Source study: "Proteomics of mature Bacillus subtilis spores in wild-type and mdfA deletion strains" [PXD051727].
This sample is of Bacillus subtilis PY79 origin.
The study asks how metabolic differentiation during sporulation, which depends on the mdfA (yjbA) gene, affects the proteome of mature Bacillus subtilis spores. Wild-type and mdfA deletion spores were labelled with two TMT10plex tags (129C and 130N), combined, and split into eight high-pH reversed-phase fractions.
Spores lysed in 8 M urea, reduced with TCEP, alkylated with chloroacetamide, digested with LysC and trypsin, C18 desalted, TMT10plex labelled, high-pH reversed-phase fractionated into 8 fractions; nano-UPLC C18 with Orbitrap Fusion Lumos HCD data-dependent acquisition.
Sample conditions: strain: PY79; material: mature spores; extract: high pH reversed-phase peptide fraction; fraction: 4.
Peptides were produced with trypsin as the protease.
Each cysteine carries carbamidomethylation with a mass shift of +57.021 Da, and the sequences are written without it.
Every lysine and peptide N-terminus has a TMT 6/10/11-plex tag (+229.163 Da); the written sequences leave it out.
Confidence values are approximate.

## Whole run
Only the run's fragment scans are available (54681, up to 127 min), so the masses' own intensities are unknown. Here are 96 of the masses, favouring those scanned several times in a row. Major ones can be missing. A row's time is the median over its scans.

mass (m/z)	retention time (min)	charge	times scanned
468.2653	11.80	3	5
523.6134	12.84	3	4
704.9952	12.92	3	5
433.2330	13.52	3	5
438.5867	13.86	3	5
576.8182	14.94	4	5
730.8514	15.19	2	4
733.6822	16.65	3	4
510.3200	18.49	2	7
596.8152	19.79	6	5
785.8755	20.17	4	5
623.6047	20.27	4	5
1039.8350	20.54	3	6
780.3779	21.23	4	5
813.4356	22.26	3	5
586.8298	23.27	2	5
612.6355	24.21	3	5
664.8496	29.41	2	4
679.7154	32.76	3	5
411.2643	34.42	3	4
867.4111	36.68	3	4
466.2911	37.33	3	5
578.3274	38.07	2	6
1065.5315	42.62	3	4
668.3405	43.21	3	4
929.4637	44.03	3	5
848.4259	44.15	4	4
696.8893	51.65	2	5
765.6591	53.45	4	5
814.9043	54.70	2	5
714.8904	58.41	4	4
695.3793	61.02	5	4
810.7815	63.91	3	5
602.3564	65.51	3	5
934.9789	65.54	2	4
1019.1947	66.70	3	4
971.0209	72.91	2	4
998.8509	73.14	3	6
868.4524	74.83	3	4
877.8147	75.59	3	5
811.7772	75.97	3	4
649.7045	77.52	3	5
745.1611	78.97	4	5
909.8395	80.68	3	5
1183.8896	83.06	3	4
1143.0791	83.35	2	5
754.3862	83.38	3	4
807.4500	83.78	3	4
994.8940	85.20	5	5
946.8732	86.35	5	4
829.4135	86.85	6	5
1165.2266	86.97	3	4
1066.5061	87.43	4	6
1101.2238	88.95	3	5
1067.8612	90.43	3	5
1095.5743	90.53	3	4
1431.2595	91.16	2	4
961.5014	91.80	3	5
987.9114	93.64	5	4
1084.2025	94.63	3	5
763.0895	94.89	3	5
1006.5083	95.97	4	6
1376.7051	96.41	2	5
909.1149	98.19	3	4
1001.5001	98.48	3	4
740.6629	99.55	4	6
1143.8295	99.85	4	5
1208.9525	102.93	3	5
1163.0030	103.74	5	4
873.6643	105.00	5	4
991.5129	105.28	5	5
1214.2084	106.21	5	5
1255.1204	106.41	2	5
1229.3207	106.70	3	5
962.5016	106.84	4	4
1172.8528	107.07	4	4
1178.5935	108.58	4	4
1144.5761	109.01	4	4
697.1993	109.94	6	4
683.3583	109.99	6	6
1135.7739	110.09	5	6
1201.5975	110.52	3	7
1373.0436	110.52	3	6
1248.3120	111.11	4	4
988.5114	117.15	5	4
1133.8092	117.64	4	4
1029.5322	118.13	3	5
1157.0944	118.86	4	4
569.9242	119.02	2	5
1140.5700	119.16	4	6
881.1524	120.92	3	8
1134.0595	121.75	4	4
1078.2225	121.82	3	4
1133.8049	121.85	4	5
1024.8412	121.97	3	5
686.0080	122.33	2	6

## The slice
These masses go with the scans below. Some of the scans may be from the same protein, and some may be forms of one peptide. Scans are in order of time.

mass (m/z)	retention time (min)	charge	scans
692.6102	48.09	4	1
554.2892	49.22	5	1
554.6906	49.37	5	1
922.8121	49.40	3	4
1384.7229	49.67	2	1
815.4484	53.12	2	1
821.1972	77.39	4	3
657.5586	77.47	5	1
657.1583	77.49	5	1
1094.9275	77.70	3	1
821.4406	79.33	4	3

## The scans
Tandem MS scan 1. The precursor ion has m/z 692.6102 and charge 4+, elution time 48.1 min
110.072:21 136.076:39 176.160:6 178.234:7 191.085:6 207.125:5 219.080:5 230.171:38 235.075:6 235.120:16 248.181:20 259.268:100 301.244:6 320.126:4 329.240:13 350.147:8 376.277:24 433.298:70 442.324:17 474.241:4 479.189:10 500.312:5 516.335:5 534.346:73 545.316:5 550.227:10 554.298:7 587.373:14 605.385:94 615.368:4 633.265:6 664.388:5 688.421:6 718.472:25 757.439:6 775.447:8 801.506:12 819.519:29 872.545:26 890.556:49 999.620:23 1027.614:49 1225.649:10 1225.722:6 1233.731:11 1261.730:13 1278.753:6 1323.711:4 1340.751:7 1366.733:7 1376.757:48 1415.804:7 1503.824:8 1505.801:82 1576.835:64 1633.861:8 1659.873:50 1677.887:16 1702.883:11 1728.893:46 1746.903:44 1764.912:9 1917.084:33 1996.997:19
Assignment: VLYITAHPHDEATSYSM[Oxidation]ATGK selected as M+1 (high, 99%)
From: FMN-dependent NADH:quinone oxidoreductase 2 (azoR2, O32224)
Fragment matches:
110.072 21 H immonium
136.076 39 Y immonium
176.160 6 unknown
178.234 7 unknown
191.085 6 internal M[Oxidation]A-28
207.125 5 internal HP-28
219.080 5 internal M[Oxidation]A
230.171 38 intact tag
235.075 6 internal SM[Oxidation]
235.120 16 internal HP
248.181 20 unknown
259.268 100 unknown
301.244 6 a1
320.126 4 internal M[Oxidation]AT
329.240 13 b1
350.147 8 internal PHD
376.277 24 y1
433.298 70 y2
442.324 17 b2
474.241 4 unknown
479.189 10 internal PHDE
500.312 5 unknown
516.335 5 y3-18
534.346 73 y3
545.316 5 unknown
550.227 10 internal PHDEA
554.298 7 unknown
587.373 14 b3-18
605.385 94 b3
615.368 4 unknown
633.265 6 unknown
664.388 5 unknown
688.421 6 y5-64
718.472 25 b4
757.439 6 unknown
775.447 8 unknown
801.506 12 b5-18
819.519 29 b5
872.545 26 b6-18
890.556 49 b6
999.620 23 a7
1027.614 49 b7
1225.649 10 unknown
1225.722 6 unknown
1233.731 11 a9
1261.730 13 b9
1278.753 6 unknown
1323.711 4 unknown
1340.751 7 unknown
1366.733 7 unknown
1376.757 48 b10
1415.804 7 unknown
1503.824 8 unknown
1505.801 82 b11
1576.835 64 b12
1633.861 8 unknown
1659.873 50 b13-18
1677.887 16 b13
1702.883 11 unknown
1728.893 46 unknown
1746.903 44 b14-18
1764.912 9 b14
1917.084 33 unknown
1996.997 19 b16-18

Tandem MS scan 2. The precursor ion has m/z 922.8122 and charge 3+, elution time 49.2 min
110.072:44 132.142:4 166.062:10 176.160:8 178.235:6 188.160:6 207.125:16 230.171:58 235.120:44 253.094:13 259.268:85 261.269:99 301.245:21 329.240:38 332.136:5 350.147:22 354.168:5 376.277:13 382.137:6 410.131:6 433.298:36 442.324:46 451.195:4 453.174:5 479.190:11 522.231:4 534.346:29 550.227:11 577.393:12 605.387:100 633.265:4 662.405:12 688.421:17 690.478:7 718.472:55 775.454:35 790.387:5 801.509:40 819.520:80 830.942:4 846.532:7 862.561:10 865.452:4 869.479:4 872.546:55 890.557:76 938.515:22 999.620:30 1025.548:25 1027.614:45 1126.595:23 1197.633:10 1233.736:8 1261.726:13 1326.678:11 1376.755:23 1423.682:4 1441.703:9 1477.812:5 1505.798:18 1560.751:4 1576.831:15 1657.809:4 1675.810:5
Assignment: VLYITAHPHDEATSYSM[Oxidation]ATGK (high, 99%)
From: FMN-dependent NADH:quinone oxidoreductase 2 (azoR2, O32224)
Fragment matches:
110.072 44 H immonium
132.142 4 unknown
166.062 10 unknown
176.160 8 unknown
178.235 6 unknown
188.160 6 unknown
207.125 16 internal HP-28
230.171 58 intact tag
235.120 44 internal HP
253.094 13 internal HD
259.268 85 unknown
261.269 99 unknown
301.245 21 a1
329.240 38 b1
332.136 5 unknown
350.147 22 internal PHD
354.168 5 unknown
376.277 13 y1
382.137 6 internal HDE
410.131 6 unknown
433.298 36 y2
442.324 46 b2
451.195 4 unknown
453.174 5 internal HDEA
479.190 11 internal PHDE
522.231 4 unknown
534.346 29 y3
550.227 11 internal PHDEA
577.393 12 a3
605.387 100 b3
633.265 4 unknown
662.405 12 unknown
688.421 17 y5-64
690.478 7 a4
718.472 55 b4
775.454 35 y6-64
790.387 5 unknown
801.509 40 b5-18
819.520 80 b5
830.942 4 unknown
846.532 7 unknown
862.561 10 a6
865.452 4 unknown
869.479 4 unknown
872.546 55 b6-18
890.557 76 b6
938.515 22 y7-64
999.620 30 a7
1025.548 25 y8-64
1027.614 45 b7
1126.595 23 y9-64
1197.633 10 y10-64
1233.736 8 a9
1261.726 13 b9
1326.678 11 y11-64
1376.755 23 b10
1423.682 4 unknown
1441.703 9 y12-64
1477.812 5 a11
1505.798 18 b11
1560.751 4 unknown
1576.831 15 b12
1657.809 4 unknown
1675.810 5 y14-64

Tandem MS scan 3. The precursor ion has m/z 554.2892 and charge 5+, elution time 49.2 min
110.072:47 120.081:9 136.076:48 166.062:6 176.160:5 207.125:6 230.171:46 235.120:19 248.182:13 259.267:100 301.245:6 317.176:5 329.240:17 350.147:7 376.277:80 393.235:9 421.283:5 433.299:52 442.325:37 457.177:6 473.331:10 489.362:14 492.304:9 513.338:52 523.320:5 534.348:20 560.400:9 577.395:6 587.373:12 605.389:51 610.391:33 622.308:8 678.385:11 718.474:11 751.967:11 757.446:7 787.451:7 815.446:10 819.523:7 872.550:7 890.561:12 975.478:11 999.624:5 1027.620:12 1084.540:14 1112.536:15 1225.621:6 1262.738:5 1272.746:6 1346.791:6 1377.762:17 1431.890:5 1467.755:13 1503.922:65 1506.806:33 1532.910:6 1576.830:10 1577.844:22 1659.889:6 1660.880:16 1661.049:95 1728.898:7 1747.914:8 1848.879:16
Assignment: VLYITAHPHDEATSYSM[Oxidation]ATGK selected as M+1 (high, 99%)
From: FMN-dependent NADH:quinone oxidoreductase 2 (azoR2, O32224)
Fragment matches:
110.072 47 H immonium
120.081 9 unknown
136.076 48 Y immonium
166.062 6 unknown
176.160 5 unknown
207.125 6 unknown
230.171 46 intact tag
235.120 19 unknown
248.182 13 unknown
259.267 100 unknown
301.245 6 a1
317.176 5 unknown
329.240 17 b1
350.147 7 internal PHD
376.277 80 y1
393.235 9 unknown
421.283 5 unknown
433.299 52 y2
442.325 37 b2
457.177 6 unknown
473.331 10 unknown
489.362 14 unknown
492.304 9 unknown
513.338 52 unknown
523.320 5 unknown
534.348 20 y3
560.400 9 unknown
577.395 6 a3
587.373 12 b3-18
605.389 51 b3
610.391 33 unknown
622.308 8 unknown
678.385 11 unknown
718.474 11 b4
751.967 11 unknown
757.446 7 unknown
787.451 7 unknown
815.446 10 unknown
819.523 7 b5
872.550 7 b6-18
890.561 12 b6
975.478 11 unknown
999.624 5 a7
1027.620 12 b7
1084.540 14 unknown
1112.536 15 unknown
1225.621 6 unknown
1262.738 5 unknown
1272.746 6 unknown
1346.791 6 unknown
1377.762 17 unknown
1431.890 5 unknown
1467.755 13 unknown
1503.922 65 unknown
1506.806 33 unknown
1532.910 6 unknown
1576.830 10 b12
1577.844 22 b12 isotope
1659.889 6 b13-18
1660.880 16 b13-18 isotope
1661.049 95 unknown
1728.898 7 unknown
1747.914 8 unknown
1848.879 16 unknown

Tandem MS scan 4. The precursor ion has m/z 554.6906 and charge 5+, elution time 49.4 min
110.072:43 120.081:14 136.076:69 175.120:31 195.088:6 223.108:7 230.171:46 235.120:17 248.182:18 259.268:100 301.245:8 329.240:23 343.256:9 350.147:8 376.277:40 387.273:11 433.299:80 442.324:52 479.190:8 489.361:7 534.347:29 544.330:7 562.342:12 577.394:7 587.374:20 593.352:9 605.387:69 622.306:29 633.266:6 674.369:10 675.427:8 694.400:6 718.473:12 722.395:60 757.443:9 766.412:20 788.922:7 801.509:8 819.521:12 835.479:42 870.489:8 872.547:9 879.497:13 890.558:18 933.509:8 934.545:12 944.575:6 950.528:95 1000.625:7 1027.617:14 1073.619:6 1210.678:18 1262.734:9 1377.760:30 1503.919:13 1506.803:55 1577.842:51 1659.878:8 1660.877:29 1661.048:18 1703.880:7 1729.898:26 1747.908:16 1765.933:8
Assignment: VLYITAHPHDEATSYSM[Oxidation]ATGK selected as M+3 (high, 99%)
From: FMN-dependent NADH:quinone oxidoreductase 2 (azoR2, O32224)
Fragment matches:
110.072 43 H immonium
120.081 14 unknown
136.076 69 Y immonium
175.120 31 unknown
195.088 6 unknown
223.108 7 unknown
230.171 46 intact tag
235.120 17 unknown
248.182 18 unknown
259.268 100 unknown
301.245 8 a1
329.240 23 b1
343.256 9 unknown
350.147 8 internal PHD
376.277 40 y1
387.273 11 unknown
433.299 80 y2
442.324 52 b2
479.190 8 internal PHDE
489.361 7 unknown
534.347 29 y3
544.330 7 unknown
562.342 12 unknown
577.394 7 a3
587.374 20 b3-18
593.352 9 unknown
605.387 69 b3
622.306 29 unknown
633.266 6 unknown
674.369 10 unknown
675.427 8 unknown
694.400 6 unknown
718.473 12 b4
722.395 60 unknown
757.443 9 unknown
766.412 20 unknown
788.922 7 b12(2+)
801.509 8 b5-18
819.521 12 b5
835.479 42 unknown
870.489 8 unknown
872.547 9 b6-18
879.497 13 unknown
890.558 18 b6
933.509 8 unknown
934.545 12 unknown
944.575 6 unknown
950.528 95 unknown
1000.625 7 unknown
1027.617 14 b7
1073.619 6 unknown
1210.678 18 unknown
1262.734 9 unknown
1377.760 30 unknown
1503.919 13 unknown
1506.803 55 unknown
1577.842 51 unknown
1659.878 8 b13-18
1660.877 29 b13-18 isotope
1661.048 18 unknown
1703.880 7 unknown
1729.898 26 unknown
1747.908 16 unknown
1765.933 8 unknown

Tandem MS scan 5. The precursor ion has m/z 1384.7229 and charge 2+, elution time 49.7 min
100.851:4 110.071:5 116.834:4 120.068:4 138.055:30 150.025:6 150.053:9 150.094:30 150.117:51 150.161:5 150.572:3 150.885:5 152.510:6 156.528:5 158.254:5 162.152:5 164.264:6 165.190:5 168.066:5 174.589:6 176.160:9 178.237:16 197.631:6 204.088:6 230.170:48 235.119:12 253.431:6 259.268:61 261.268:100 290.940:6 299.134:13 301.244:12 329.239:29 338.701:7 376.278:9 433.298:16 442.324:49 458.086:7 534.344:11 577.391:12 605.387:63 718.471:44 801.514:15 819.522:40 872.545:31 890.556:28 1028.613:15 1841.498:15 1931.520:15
Assignment: VLYITAHPHDEATSYSM[Oxidation]ATGK selected as M+2 (fairly high, 90%)
From: FMN-dependent NADH:quinone oxidoreductase 2 (azoR2, O32224)
Fragment matches:
100.851 4 unknown
110.071 5 H immonium
116.834 4 unknown
120.068 4 unknown
138.055 30 unknown
150.025 6 unknown
150.053 9 unknown
150.094 30 unknown
150.117 51 unknown
150.161 5 unknown
150.572 3 unknown
150.885 5 unknown
152.510 6 unknown
156.528 5 unknown
158.254 5 unknown
162.152 5 unknown
164.264 6 unknown
165.190 5 unknown
168.066 5 unknown
174.589 6 unknown
176.160 9 unknown
178.237 16 unknown
197.631 6 unknown
204.088 6 unknown
230.170 48 intact tag
235.119 12 internal HP
253.431 6 unknown
259.268 61 unknown
261.268 100 unknown
290.940 6 unknown
299.134 13 unknown
301.244 12 a1
329.239 29 b1
338.701 7 unknown
376.278 9 y1
433.298 16 y2
442.324 49 b2
458.086 7 unknown
534.344 11 y3
577.391 12 a3
605.387 63 b3
718.471 44 b4
801.514 15 b5-18
819.522 40 b5
872.545 31 b6-18
890.556 28 b6
1028.613 15 unknown
1841.498 15 unknown
1931.520 15 unknown

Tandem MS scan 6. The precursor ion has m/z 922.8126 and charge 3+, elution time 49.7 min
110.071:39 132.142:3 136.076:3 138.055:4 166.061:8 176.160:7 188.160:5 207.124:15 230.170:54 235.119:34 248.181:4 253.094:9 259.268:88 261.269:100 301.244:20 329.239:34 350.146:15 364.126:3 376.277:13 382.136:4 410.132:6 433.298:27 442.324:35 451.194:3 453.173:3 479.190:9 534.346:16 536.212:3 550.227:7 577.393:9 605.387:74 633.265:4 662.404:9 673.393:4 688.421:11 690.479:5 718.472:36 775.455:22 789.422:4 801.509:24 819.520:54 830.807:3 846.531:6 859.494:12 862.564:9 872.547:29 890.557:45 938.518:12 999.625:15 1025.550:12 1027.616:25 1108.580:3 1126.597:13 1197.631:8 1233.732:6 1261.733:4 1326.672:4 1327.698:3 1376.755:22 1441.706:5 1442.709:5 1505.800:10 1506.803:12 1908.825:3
Same precursor as scan 2. Shared peaks include that scan's b6, b7, b9, b10, b11, y1, y2 and y3.
Assignment: VLYITAHPHDEATSYSM[Oxidation]ATGK (high, 99%)
From: FMN-dependent NADH:quinone oxidoreductase 2 (azoR2, O32224)
Fragment matches:
110.071 39 H immonium
132.142 3 unknown
136.076 3 Y immonium
138.055 4 unknown
166.061 8 unknown
176.160 7 unknown
188.160 5 unknown
207.124 15 internal HP-28
230.170 54 intact tag
235.119 34 internal HP
248.181 4 unknown
253.094 9 internal HD
259.268 88 unknown
261.269 100 unknown
301.244 20 a1
329.239 34 b1
350.146 15 internal PHD
364.126 3 internal HDE-18
376.277 13 y1
382.136 4 internal HDE
410.132 6 unknown
433.298 27 y2
442.324 35 b2
451.194 3 unknown
453.173 3 internal HDEA
479.190 9 internal PHDE
534.346 16 y3
536.212 3 unknown
550.227 7 internal PHDEA
577.393 9 a3
605.387 74 b3
633.265 4 unknown
662.404 9 unknown
673.393 4 unknown
688.421 11 y5-64
690.479 5 a4
718.472 36 b4
775.455 22 y6-64
789.422 4 unknown
801.509 24 b5-18
819.520 54 b5
830.807 3 unknown
846.531 6 unknown
859.494 12 unknown
862.564 9 a6
872.547 29 b6-18
890.557 45 b6
938.518 12 y7-64
999.625 15 a7
1025.550 12 y8-64
1027.616 25 b7
1108.580 3 unknown
1126.597 13 y9-64
1197.631 8 y10-64
1233.732 6 a9
1261.733 4 b9
1326.672 4 y11-64
1327.698 3 unknown
1376.755 22 b10
1441.706 5 y12-64
1442.709 5 y12-64 isotope
1505.800 10 b11
1506.803 12 b11 isotope
1908.825 3 unknown

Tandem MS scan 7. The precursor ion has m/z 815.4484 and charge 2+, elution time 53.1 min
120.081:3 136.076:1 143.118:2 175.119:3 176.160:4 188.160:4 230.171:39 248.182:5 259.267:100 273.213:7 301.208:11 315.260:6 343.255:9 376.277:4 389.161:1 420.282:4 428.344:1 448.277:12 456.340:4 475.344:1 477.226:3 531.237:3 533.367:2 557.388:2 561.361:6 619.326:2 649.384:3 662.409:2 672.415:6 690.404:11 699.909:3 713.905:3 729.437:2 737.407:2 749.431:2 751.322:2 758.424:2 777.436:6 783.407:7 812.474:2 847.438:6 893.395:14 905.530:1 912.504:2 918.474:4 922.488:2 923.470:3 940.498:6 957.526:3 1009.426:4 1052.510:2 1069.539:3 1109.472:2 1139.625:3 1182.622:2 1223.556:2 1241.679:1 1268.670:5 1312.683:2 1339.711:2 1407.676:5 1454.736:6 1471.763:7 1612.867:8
Assignment: AFIESYKEAN (high, 99%)
From: FMN-dependent NADH:quinone oxidoreductase 2 (azoR2, O32224)
Fragment matches:
120.081 3 F immonium
136.076 1 Y immonium
143.118 2 unknown
175.119 3 unknown
176.160 4 unknown
188.160 4 unknown
230.171 39 intact tag
248.182 5 unknown
259.267 100 unknown
273.213 7 a1
301.208 11 b1
315.260 6 unknown
343.255 9 unknown
376.277 4 unknown
389.161 1 unknown
420.282 4 a2
428.344 1 unknown
448.277 12 b2
456.340 4 unknown
475.344 1 unknown
477.226 3 unknown
531.237 3 unknown
533.367 2 a3
557.388 2 unknown
561.361 6 b3
619.326 2 unknown
649.384 3 b7(2+)
662.409 2 a4
672.415 6 unknown
690.404 11 b4
699.909 3 unknown
713.905 3 b8(2+)
729.437 2 unknown
737.407 2 internal ESYK
749.431 2 unknown
751.322 2 unknown
758.424 2 unknown
777.436 6 b5
783.407 7 unknown
812.474 2 unknown
847.438 6 unknown
893.395 14 unknown
905.530 1 unknown
912.504 2 a6
918.474 4 unknown
922.488 2 b6-18
923.470 3 y6-17
940.498 6 b6
957.526 3 unknown
1009.426 4 unknown
1052.510 2 y7-17
1069.539 3 y7
1109.472 2 unknown
1139.625 3 unknown
1182.622 2 y8
1223.556 2 unknown
1241.679 1 unknown
1268.670 5 unknown
1312.683 2 unknown
1339.711 2 unknown
1407.676 5 unknown
1454.736 6 unknown
1471.763 7 unknown
1612.867 8 unknown

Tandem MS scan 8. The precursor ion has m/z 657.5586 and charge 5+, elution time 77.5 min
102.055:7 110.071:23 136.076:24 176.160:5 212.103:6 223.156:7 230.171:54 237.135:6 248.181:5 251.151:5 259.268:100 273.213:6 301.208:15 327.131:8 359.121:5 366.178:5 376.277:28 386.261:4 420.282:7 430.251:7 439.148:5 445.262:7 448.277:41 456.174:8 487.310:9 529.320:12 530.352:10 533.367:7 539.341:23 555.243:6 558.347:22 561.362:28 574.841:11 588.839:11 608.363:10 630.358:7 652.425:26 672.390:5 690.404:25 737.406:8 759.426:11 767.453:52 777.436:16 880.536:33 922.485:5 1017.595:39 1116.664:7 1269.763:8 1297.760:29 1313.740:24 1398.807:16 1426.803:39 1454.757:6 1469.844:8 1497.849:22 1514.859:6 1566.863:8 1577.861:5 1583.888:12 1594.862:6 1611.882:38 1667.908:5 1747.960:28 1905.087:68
Assignment: AFIESYKEANPNDEVVHIDLYK selected as M+2 (medium, 80%) / AFIESYKEANPN[Deamidated]DEVVHIDLYK selected as M+1 (very low, 15%)
Deamidation and a 13C precursor both add about 1 Da.
From: FMN-dependent NADH:quinone oxidoreductase 2 (azoR2, O32224)
Fragment matches (top candidate):
102.055 7 E immonium
110.071 23 H immonium
136.076 24 Y immonium
176.160 5 unknown
212.103 6 internal NP
223.156 7 internal HI-28
230.171 54 intact tag
237.135 6 internal VH
248.181 5 unknown
251.151 5 internal HI
259.268 100 unknown
273.213 6 a1
301.208 15 b1
327.131 8 internal PND
359.121 5 internal NDE
366.178 5 internal HID
376.277 28 y1
386.261 4 unknown
420.282 7 a2
430.251 7 unknown
439.148 5 unknown
445.262 7 unknown
448.277 41 b2
456.174 8 internal PNDE
487.310 9 internal KE
529.320 12 unknown
530.352 10 unknown
533.367 7 a3
539.341 23 y2
555.243 6 internal PNDEV
558.347 22 internal KEA
561.362 28 b3
574.841 11 unknown
588.839 11 unknown
608.363 10 internal SYK
630.358 7 unknown
652.425 26 y3
672.390 5 b4-18
690.404 25 b4
737.406 8 internal ESYK
759.426 11 b5-18
767.453 52 y4
777.436 16 b5
880.536 33 y5
922.485 5 b6-18
1017.595 39 y6
1116.664 7 y7
1269.763 8 a7
1297.760 29 b7
1313.740 24 unknown
1398.807 16 a8
1426.803 39 b8
1454.757 6 unknown
1469.844 8 a9
1497.849 22 b9
1514.859 6 unknown
1566.863 8 unknown
1577.861 5 unknown
1583.888 12 a10
1594.862 6 b10-17
1611.882 38 b10
1667.908 5 unknown
1747.960 28 unknown
1905.087 68 unknown

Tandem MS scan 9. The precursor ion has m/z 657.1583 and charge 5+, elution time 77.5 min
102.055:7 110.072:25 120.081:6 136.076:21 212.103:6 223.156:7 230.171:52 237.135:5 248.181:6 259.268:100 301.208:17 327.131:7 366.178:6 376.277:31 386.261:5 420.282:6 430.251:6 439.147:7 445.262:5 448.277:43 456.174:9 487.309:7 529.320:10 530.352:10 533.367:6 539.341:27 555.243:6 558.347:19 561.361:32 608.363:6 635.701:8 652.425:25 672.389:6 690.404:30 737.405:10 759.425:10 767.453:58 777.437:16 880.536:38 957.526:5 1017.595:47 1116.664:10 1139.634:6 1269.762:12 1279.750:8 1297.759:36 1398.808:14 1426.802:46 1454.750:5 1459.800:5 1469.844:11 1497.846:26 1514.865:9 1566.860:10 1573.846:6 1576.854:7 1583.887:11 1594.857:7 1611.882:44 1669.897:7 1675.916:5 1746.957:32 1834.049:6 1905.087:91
Compared with scan 7, this peptide measures about 1651.87 Da heavier. Recurring here: that scan's b1, b2, b3, b4 and b5.
Assignment: AFIESYKEANPNDEVVHIDLYK (high, 99%)
From: FMN-dependent NADH:quinone oxidoreductase 2 (azoR2, O32224)
Fragment matches:
102.055 7 E immonium
110.072 25 H immonium
120.081 6 F immonium
136.076 21 Y immonium
212.103 6 internal NP
223.156 7 unknown
230.171 52 intact tag
237.135 5 internal VH
248.181 6 unknown
259.268 100 unknown
301.208 17 b1
327.131 7 internal PND
366.178 6 internal HID
376.277 31 y1
386.261 5 unknown
420.282 6 a2
430.251 6 unknown
439.147 7 unknown
445.262 5 unknown
448.277 43 b2
456.174 9 internal PNDE
487.309 7 internal KE
529.320 10 unknown
530.352 10 unknown
533.367 6 a3
539.341 27 y2
555.243 6 internal PNDEV
558.347 19 internal KEA
561.361 32 b3
608.363 6 internal SYK
635.701 8 unknown
652.425 25 y3
672.389 6 b4-18
690.404 30 b4
737.405 10 internal ESYK
759.425 10 b5-18
767.453 58 y4
777.437 16 b5
880.536 38 y5
957.526 5 unknown
1017.595 47 y6
1116.664 10 y7
1139.634 6 unknown
1269.762 12 a7
1279.750 8 b7-18
1297.759 36 b7
1398.808 14 a8
1426.802 46 b8
1454.750 5 unknown
1459.800 5 y10
1469.844 11 a9
1497.846 26 b9
1514.865 9 unknown
1566.860 10 unknown
1573.846 6 y11
1576.854 7 unknown
1583.887 11 a10
1594.857 7 b10-17
1611.882 44 b10
1669.897 7 unknown
1675.916 5 unknown
1746.957 32 unknown
1834.049 6 unknown
1905.087 91 unknown

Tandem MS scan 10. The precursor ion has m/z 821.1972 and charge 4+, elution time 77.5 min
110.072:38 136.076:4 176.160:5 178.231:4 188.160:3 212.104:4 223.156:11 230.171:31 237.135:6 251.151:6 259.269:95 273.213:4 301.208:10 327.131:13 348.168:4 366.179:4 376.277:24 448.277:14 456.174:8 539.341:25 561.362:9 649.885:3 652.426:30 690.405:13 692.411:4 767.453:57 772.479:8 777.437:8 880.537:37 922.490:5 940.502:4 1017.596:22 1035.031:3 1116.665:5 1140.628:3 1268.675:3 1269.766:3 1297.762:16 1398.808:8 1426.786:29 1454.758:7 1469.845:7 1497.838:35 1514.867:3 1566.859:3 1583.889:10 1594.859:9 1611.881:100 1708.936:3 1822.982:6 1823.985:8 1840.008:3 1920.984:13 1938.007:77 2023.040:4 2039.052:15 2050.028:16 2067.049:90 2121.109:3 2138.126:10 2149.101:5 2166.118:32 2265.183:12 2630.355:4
The same neutral mass as scan 9, at another charge and at about the same time. Shared peaks include that scan's b10, y1, y2, y3, y4, y5, y6 and y7.
Assignment: AFIESYKEANPNDEVVHIDLYK (high, 99%)
From: FMN-dependent NADH:quinone oxidoreductase 2 (azoR2, O32224)
Fragment matches:
110.072 38 H immonium
136.076 4 Y immonium
176.160 5 unknown
178.231 4 unknown
188.160 3 unknown
212.104 4 internal NP
223.156 11 internal HI-28
230.171 31 intact tag
237.135 6 internal VH
251.151 6 internal HI
259.269 95 unknown
273.213 4 a1
301.208 10 b1
327.131 13 internal PND
348.168 4 unknown
366.179 4 internal HID
376.277 24 y1
448.277 14 b2
456.174 8 internal PNDE
539.341 25 y2
561.362 9 b3
649.885 3 unknown
652.426 30 y3
690.405 13 b4
692.411 4 unknown
767.453 57 y4
772.479 8 unknown
777.437 8 b5
880.537 37 y5
922.490 5 b6-18
940.502 4 b6
1017.596 22 y6
1035.031 3 unknown
1116.665 5 y7
1140.628 3 unknown
1268.675 3 unknown
1269.766 3 a7
1297.762 16 b7
1398.808 8 unknown
1426.786 29 unknown
1454.758 7 unknown
1469.845 7 a9
1497.838 35 b9
1514.867 3 unknown
1566.859 3 unknown
1583.889 10 a10
1594.859 9 b10-17
1611.881 100 b10
1708.936 3 b11
1822.982 6 b12
1823.985 8 b12 isotope
1840.008 3 unknown
1920.984 13 b13-17
1938.007 77 b13
2023.040 4 unknown
2039.052 15 a14
2050.028 16 b14-17
2067.049 90 b14
2121.109 3 unknown
2138.126 10 a15
2149.101 5 b15-17
2166.118 32 b15
2265.183 12 b16
2630.355 4 b19

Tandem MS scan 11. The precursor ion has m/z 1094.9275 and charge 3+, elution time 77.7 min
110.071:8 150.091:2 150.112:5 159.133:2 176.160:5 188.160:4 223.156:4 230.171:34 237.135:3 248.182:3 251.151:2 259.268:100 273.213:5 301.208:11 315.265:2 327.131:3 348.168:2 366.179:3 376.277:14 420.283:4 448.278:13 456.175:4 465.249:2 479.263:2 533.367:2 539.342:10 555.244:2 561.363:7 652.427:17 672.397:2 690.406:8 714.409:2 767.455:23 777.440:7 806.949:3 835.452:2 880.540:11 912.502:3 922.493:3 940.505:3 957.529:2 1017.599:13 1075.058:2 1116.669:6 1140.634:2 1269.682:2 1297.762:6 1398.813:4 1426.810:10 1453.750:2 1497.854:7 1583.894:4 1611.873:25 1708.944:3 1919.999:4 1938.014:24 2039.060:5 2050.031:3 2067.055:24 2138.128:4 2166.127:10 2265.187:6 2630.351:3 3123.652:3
Assignment: AFIESYKEANPNDEVVHIDLYK selected as M+1 (high, 99%)
From: FMN-dependent NADH:quinone oxidoreductase 2 (azoR2, O32224)
Fragment matches:
110.071 8 H immonium
150.091 2 unknown
150.112 5 unknown
159.133 2 unknown
176.160 5 unknown
188.160 4 unknown
223.156 4 internal HI-28
230.171 34 intact tag
237.135 3 internal VH
248.182 3 unknown
251.151 2 internal HI
259.268 100 unknown
273.213 5 a1
301.208 11 b1
315.265 2 unknown
327.131 3 internal PND
348.168 2 unknown
366.179 3 internal HID
376.277 14 y1
420.283 4 a2
448.278 13 b2
456.175 4 internal PNDE
465.249 2 internal EVVH
479.263 2 internal HIDL
533.367 2 a3
539.342 10 y2
555.244 2 internal PNDEV
561.363 7 b3
652.427 17 y3
672.397 2 b4-18
690.406 8 b4
714.409 2 unknown
767.455 23 y4
777.440 7 b5
806.949 3 unknown
835.452 2 unknown
880.540 11 y5
912.502 3 a6
922.493 3 b6-18
940.505 3 b6
957.529 2 unknown
1017.599 13 y6
1075.058 2 b15-17(2+)
1116.669 6 y7
1140.634 2 unknown
1269.682 2 unknown
1297.762 6 b7
1398.813 4 a8
1426.810 10 b8
1453.750 2 b21(2+)
1497.854 7 b9
1583.894 4 unknown
1611.873 25 unknown
1708.944 3 b11
1919.999 4 b13-18
1938.014 24 b13
2039.060 5 a14
2050.031 3 b14-17
2067.055 24 b14
2138.128 4 a15
2166.127 10 b15
2265.187 6 b16
2630.351 3 b19
3123.652 3 unknown

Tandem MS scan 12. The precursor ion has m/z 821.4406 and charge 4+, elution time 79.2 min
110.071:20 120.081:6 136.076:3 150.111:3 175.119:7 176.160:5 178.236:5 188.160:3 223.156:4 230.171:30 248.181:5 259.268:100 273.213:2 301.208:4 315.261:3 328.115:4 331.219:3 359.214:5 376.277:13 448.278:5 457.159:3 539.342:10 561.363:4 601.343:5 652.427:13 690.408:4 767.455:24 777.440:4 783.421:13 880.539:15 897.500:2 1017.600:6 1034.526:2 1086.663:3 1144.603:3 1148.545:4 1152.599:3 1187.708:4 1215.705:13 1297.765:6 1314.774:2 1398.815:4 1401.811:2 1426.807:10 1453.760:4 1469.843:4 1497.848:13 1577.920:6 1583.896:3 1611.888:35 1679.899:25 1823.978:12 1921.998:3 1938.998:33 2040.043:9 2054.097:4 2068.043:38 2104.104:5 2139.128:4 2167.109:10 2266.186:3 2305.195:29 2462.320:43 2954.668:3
Against scan 10, this peptide measures about 0.97 Da heavier. Recurring here: that scan's b9, b10, y1, y2, y3, y4, y5 and y6. Moved by the same mass: that scan's b12 to 1823.98, b13 to 1939.00, b14 to 2068.04, b15 to 2167.11, b16 to 2266.19.
Assignment: AFIESYKEANPN[Deamidated]DEVVHIDLYK (fairly high, 90%)
From: FMN-dependent NADH:quinone oxidoreductase 2 (azoR2, O32224)
Fragment matches:
110.071 20 H immonium
120.081 6 F immonium
136.076 3 Y immonium
150.111 3 unknown
175.119 7 unknown
176.160 5 unknown
178.236 5 unknown
188.160 3 unknown
223.156 4 unknown
230.171 30 intact tag
248.181 5 unknown
259.268 100 unknown
273.213 2 a1
301.208 4 b1
315.261 3 unknown
328.115 4 internal PN[Deamidated]D
331.219 3 unknown
359.214 5 unknown
376.277 13 y1
448.278 5 b2
457.159 3 internal PN[Deamidated]DE
539.342 10 y2
561.363 4 b3
601.343 5 unknown
652.427 13 y3
690.408 4 b4
767.455 24 y4
777.440 4 b5
783.421 13 unknown
880.539 15 y5
897.500 2 unknown
1017.600 6 y6
1034.526 2 b14(2+)
1086.663 3 unknown
1144.603 3 unknown
1148.545 4 unknown
1152.599 3 unknown
1187.708 4 unknown
1215.705 13 unknown
1297.765 6 b7
1314.774 2 unknown
1398.815 4 a8
1401.811 2 unknown
1426.807 10 b8
1453.760 4 unknown
1469.843 4 a9
1497.848 13 b9
1577.920 6 unknown
1583.896 3 a10
1611.888 35 b10
1679.899 25 unknown
1823.978 12 b12
1921.998 3 unknown
1938.998 33 b13
2040.043 9 a14
2054.097 4 unknown
2068.043 38 b14
2104.104 5 unknown
2139.128 4 a15
2167.109 10 b15
2266.186 3 b16
2305.195 29 unknown
2462.320 43 unknown
2954.668 3 unknown

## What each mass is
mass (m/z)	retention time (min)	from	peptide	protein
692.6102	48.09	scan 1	VLYITAHPHDEATSYSM[Oxidation]ATGK selected as M+1	azoR2
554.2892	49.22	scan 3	VLYITAHPHDEATSYSM[Oxidation]ATGK selected as M+1	azoR2
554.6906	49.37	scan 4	VLYITAHPHDEATSYSM[Oxidation]ATGK selected as M+3	azoR2
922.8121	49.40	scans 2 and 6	VLYITAHPHDEATSYSM[Oxidation]ATGK	azoR2
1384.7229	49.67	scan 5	VLYITAHPHDEATSYSM[Oxidation]ATGK selected as M+2	azoR2
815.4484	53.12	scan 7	AFIESYKEAN	azoR2
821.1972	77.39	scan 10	AFIESYKEANPNDEVVHIDLYK	azoR2
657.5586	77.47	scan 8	AFIESYKEANPNDEVVHIDLYK selected as M+2 (uncertain)	azoR2
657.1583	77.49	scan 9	AFIESYKEANPNDEVVHIDLYK	azoR2
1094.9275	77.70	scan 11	AFIESYKEANPNDEVVHIDLYK selected as M+1	azoR2
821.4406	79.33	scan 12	AFIESYKEANPN[Deamidated]DEVVHIDLYK	azoR2

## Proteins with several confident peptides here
- Scans 1, 2, 3, 4, 5, 6, 7, 8, 9, 10, 11 and 12: 3 peptides of FMN-dependent NADH:quinone oxidoreductase 2 (azoR2, O32224). These scans cover residues 4-46 of its 211 residues.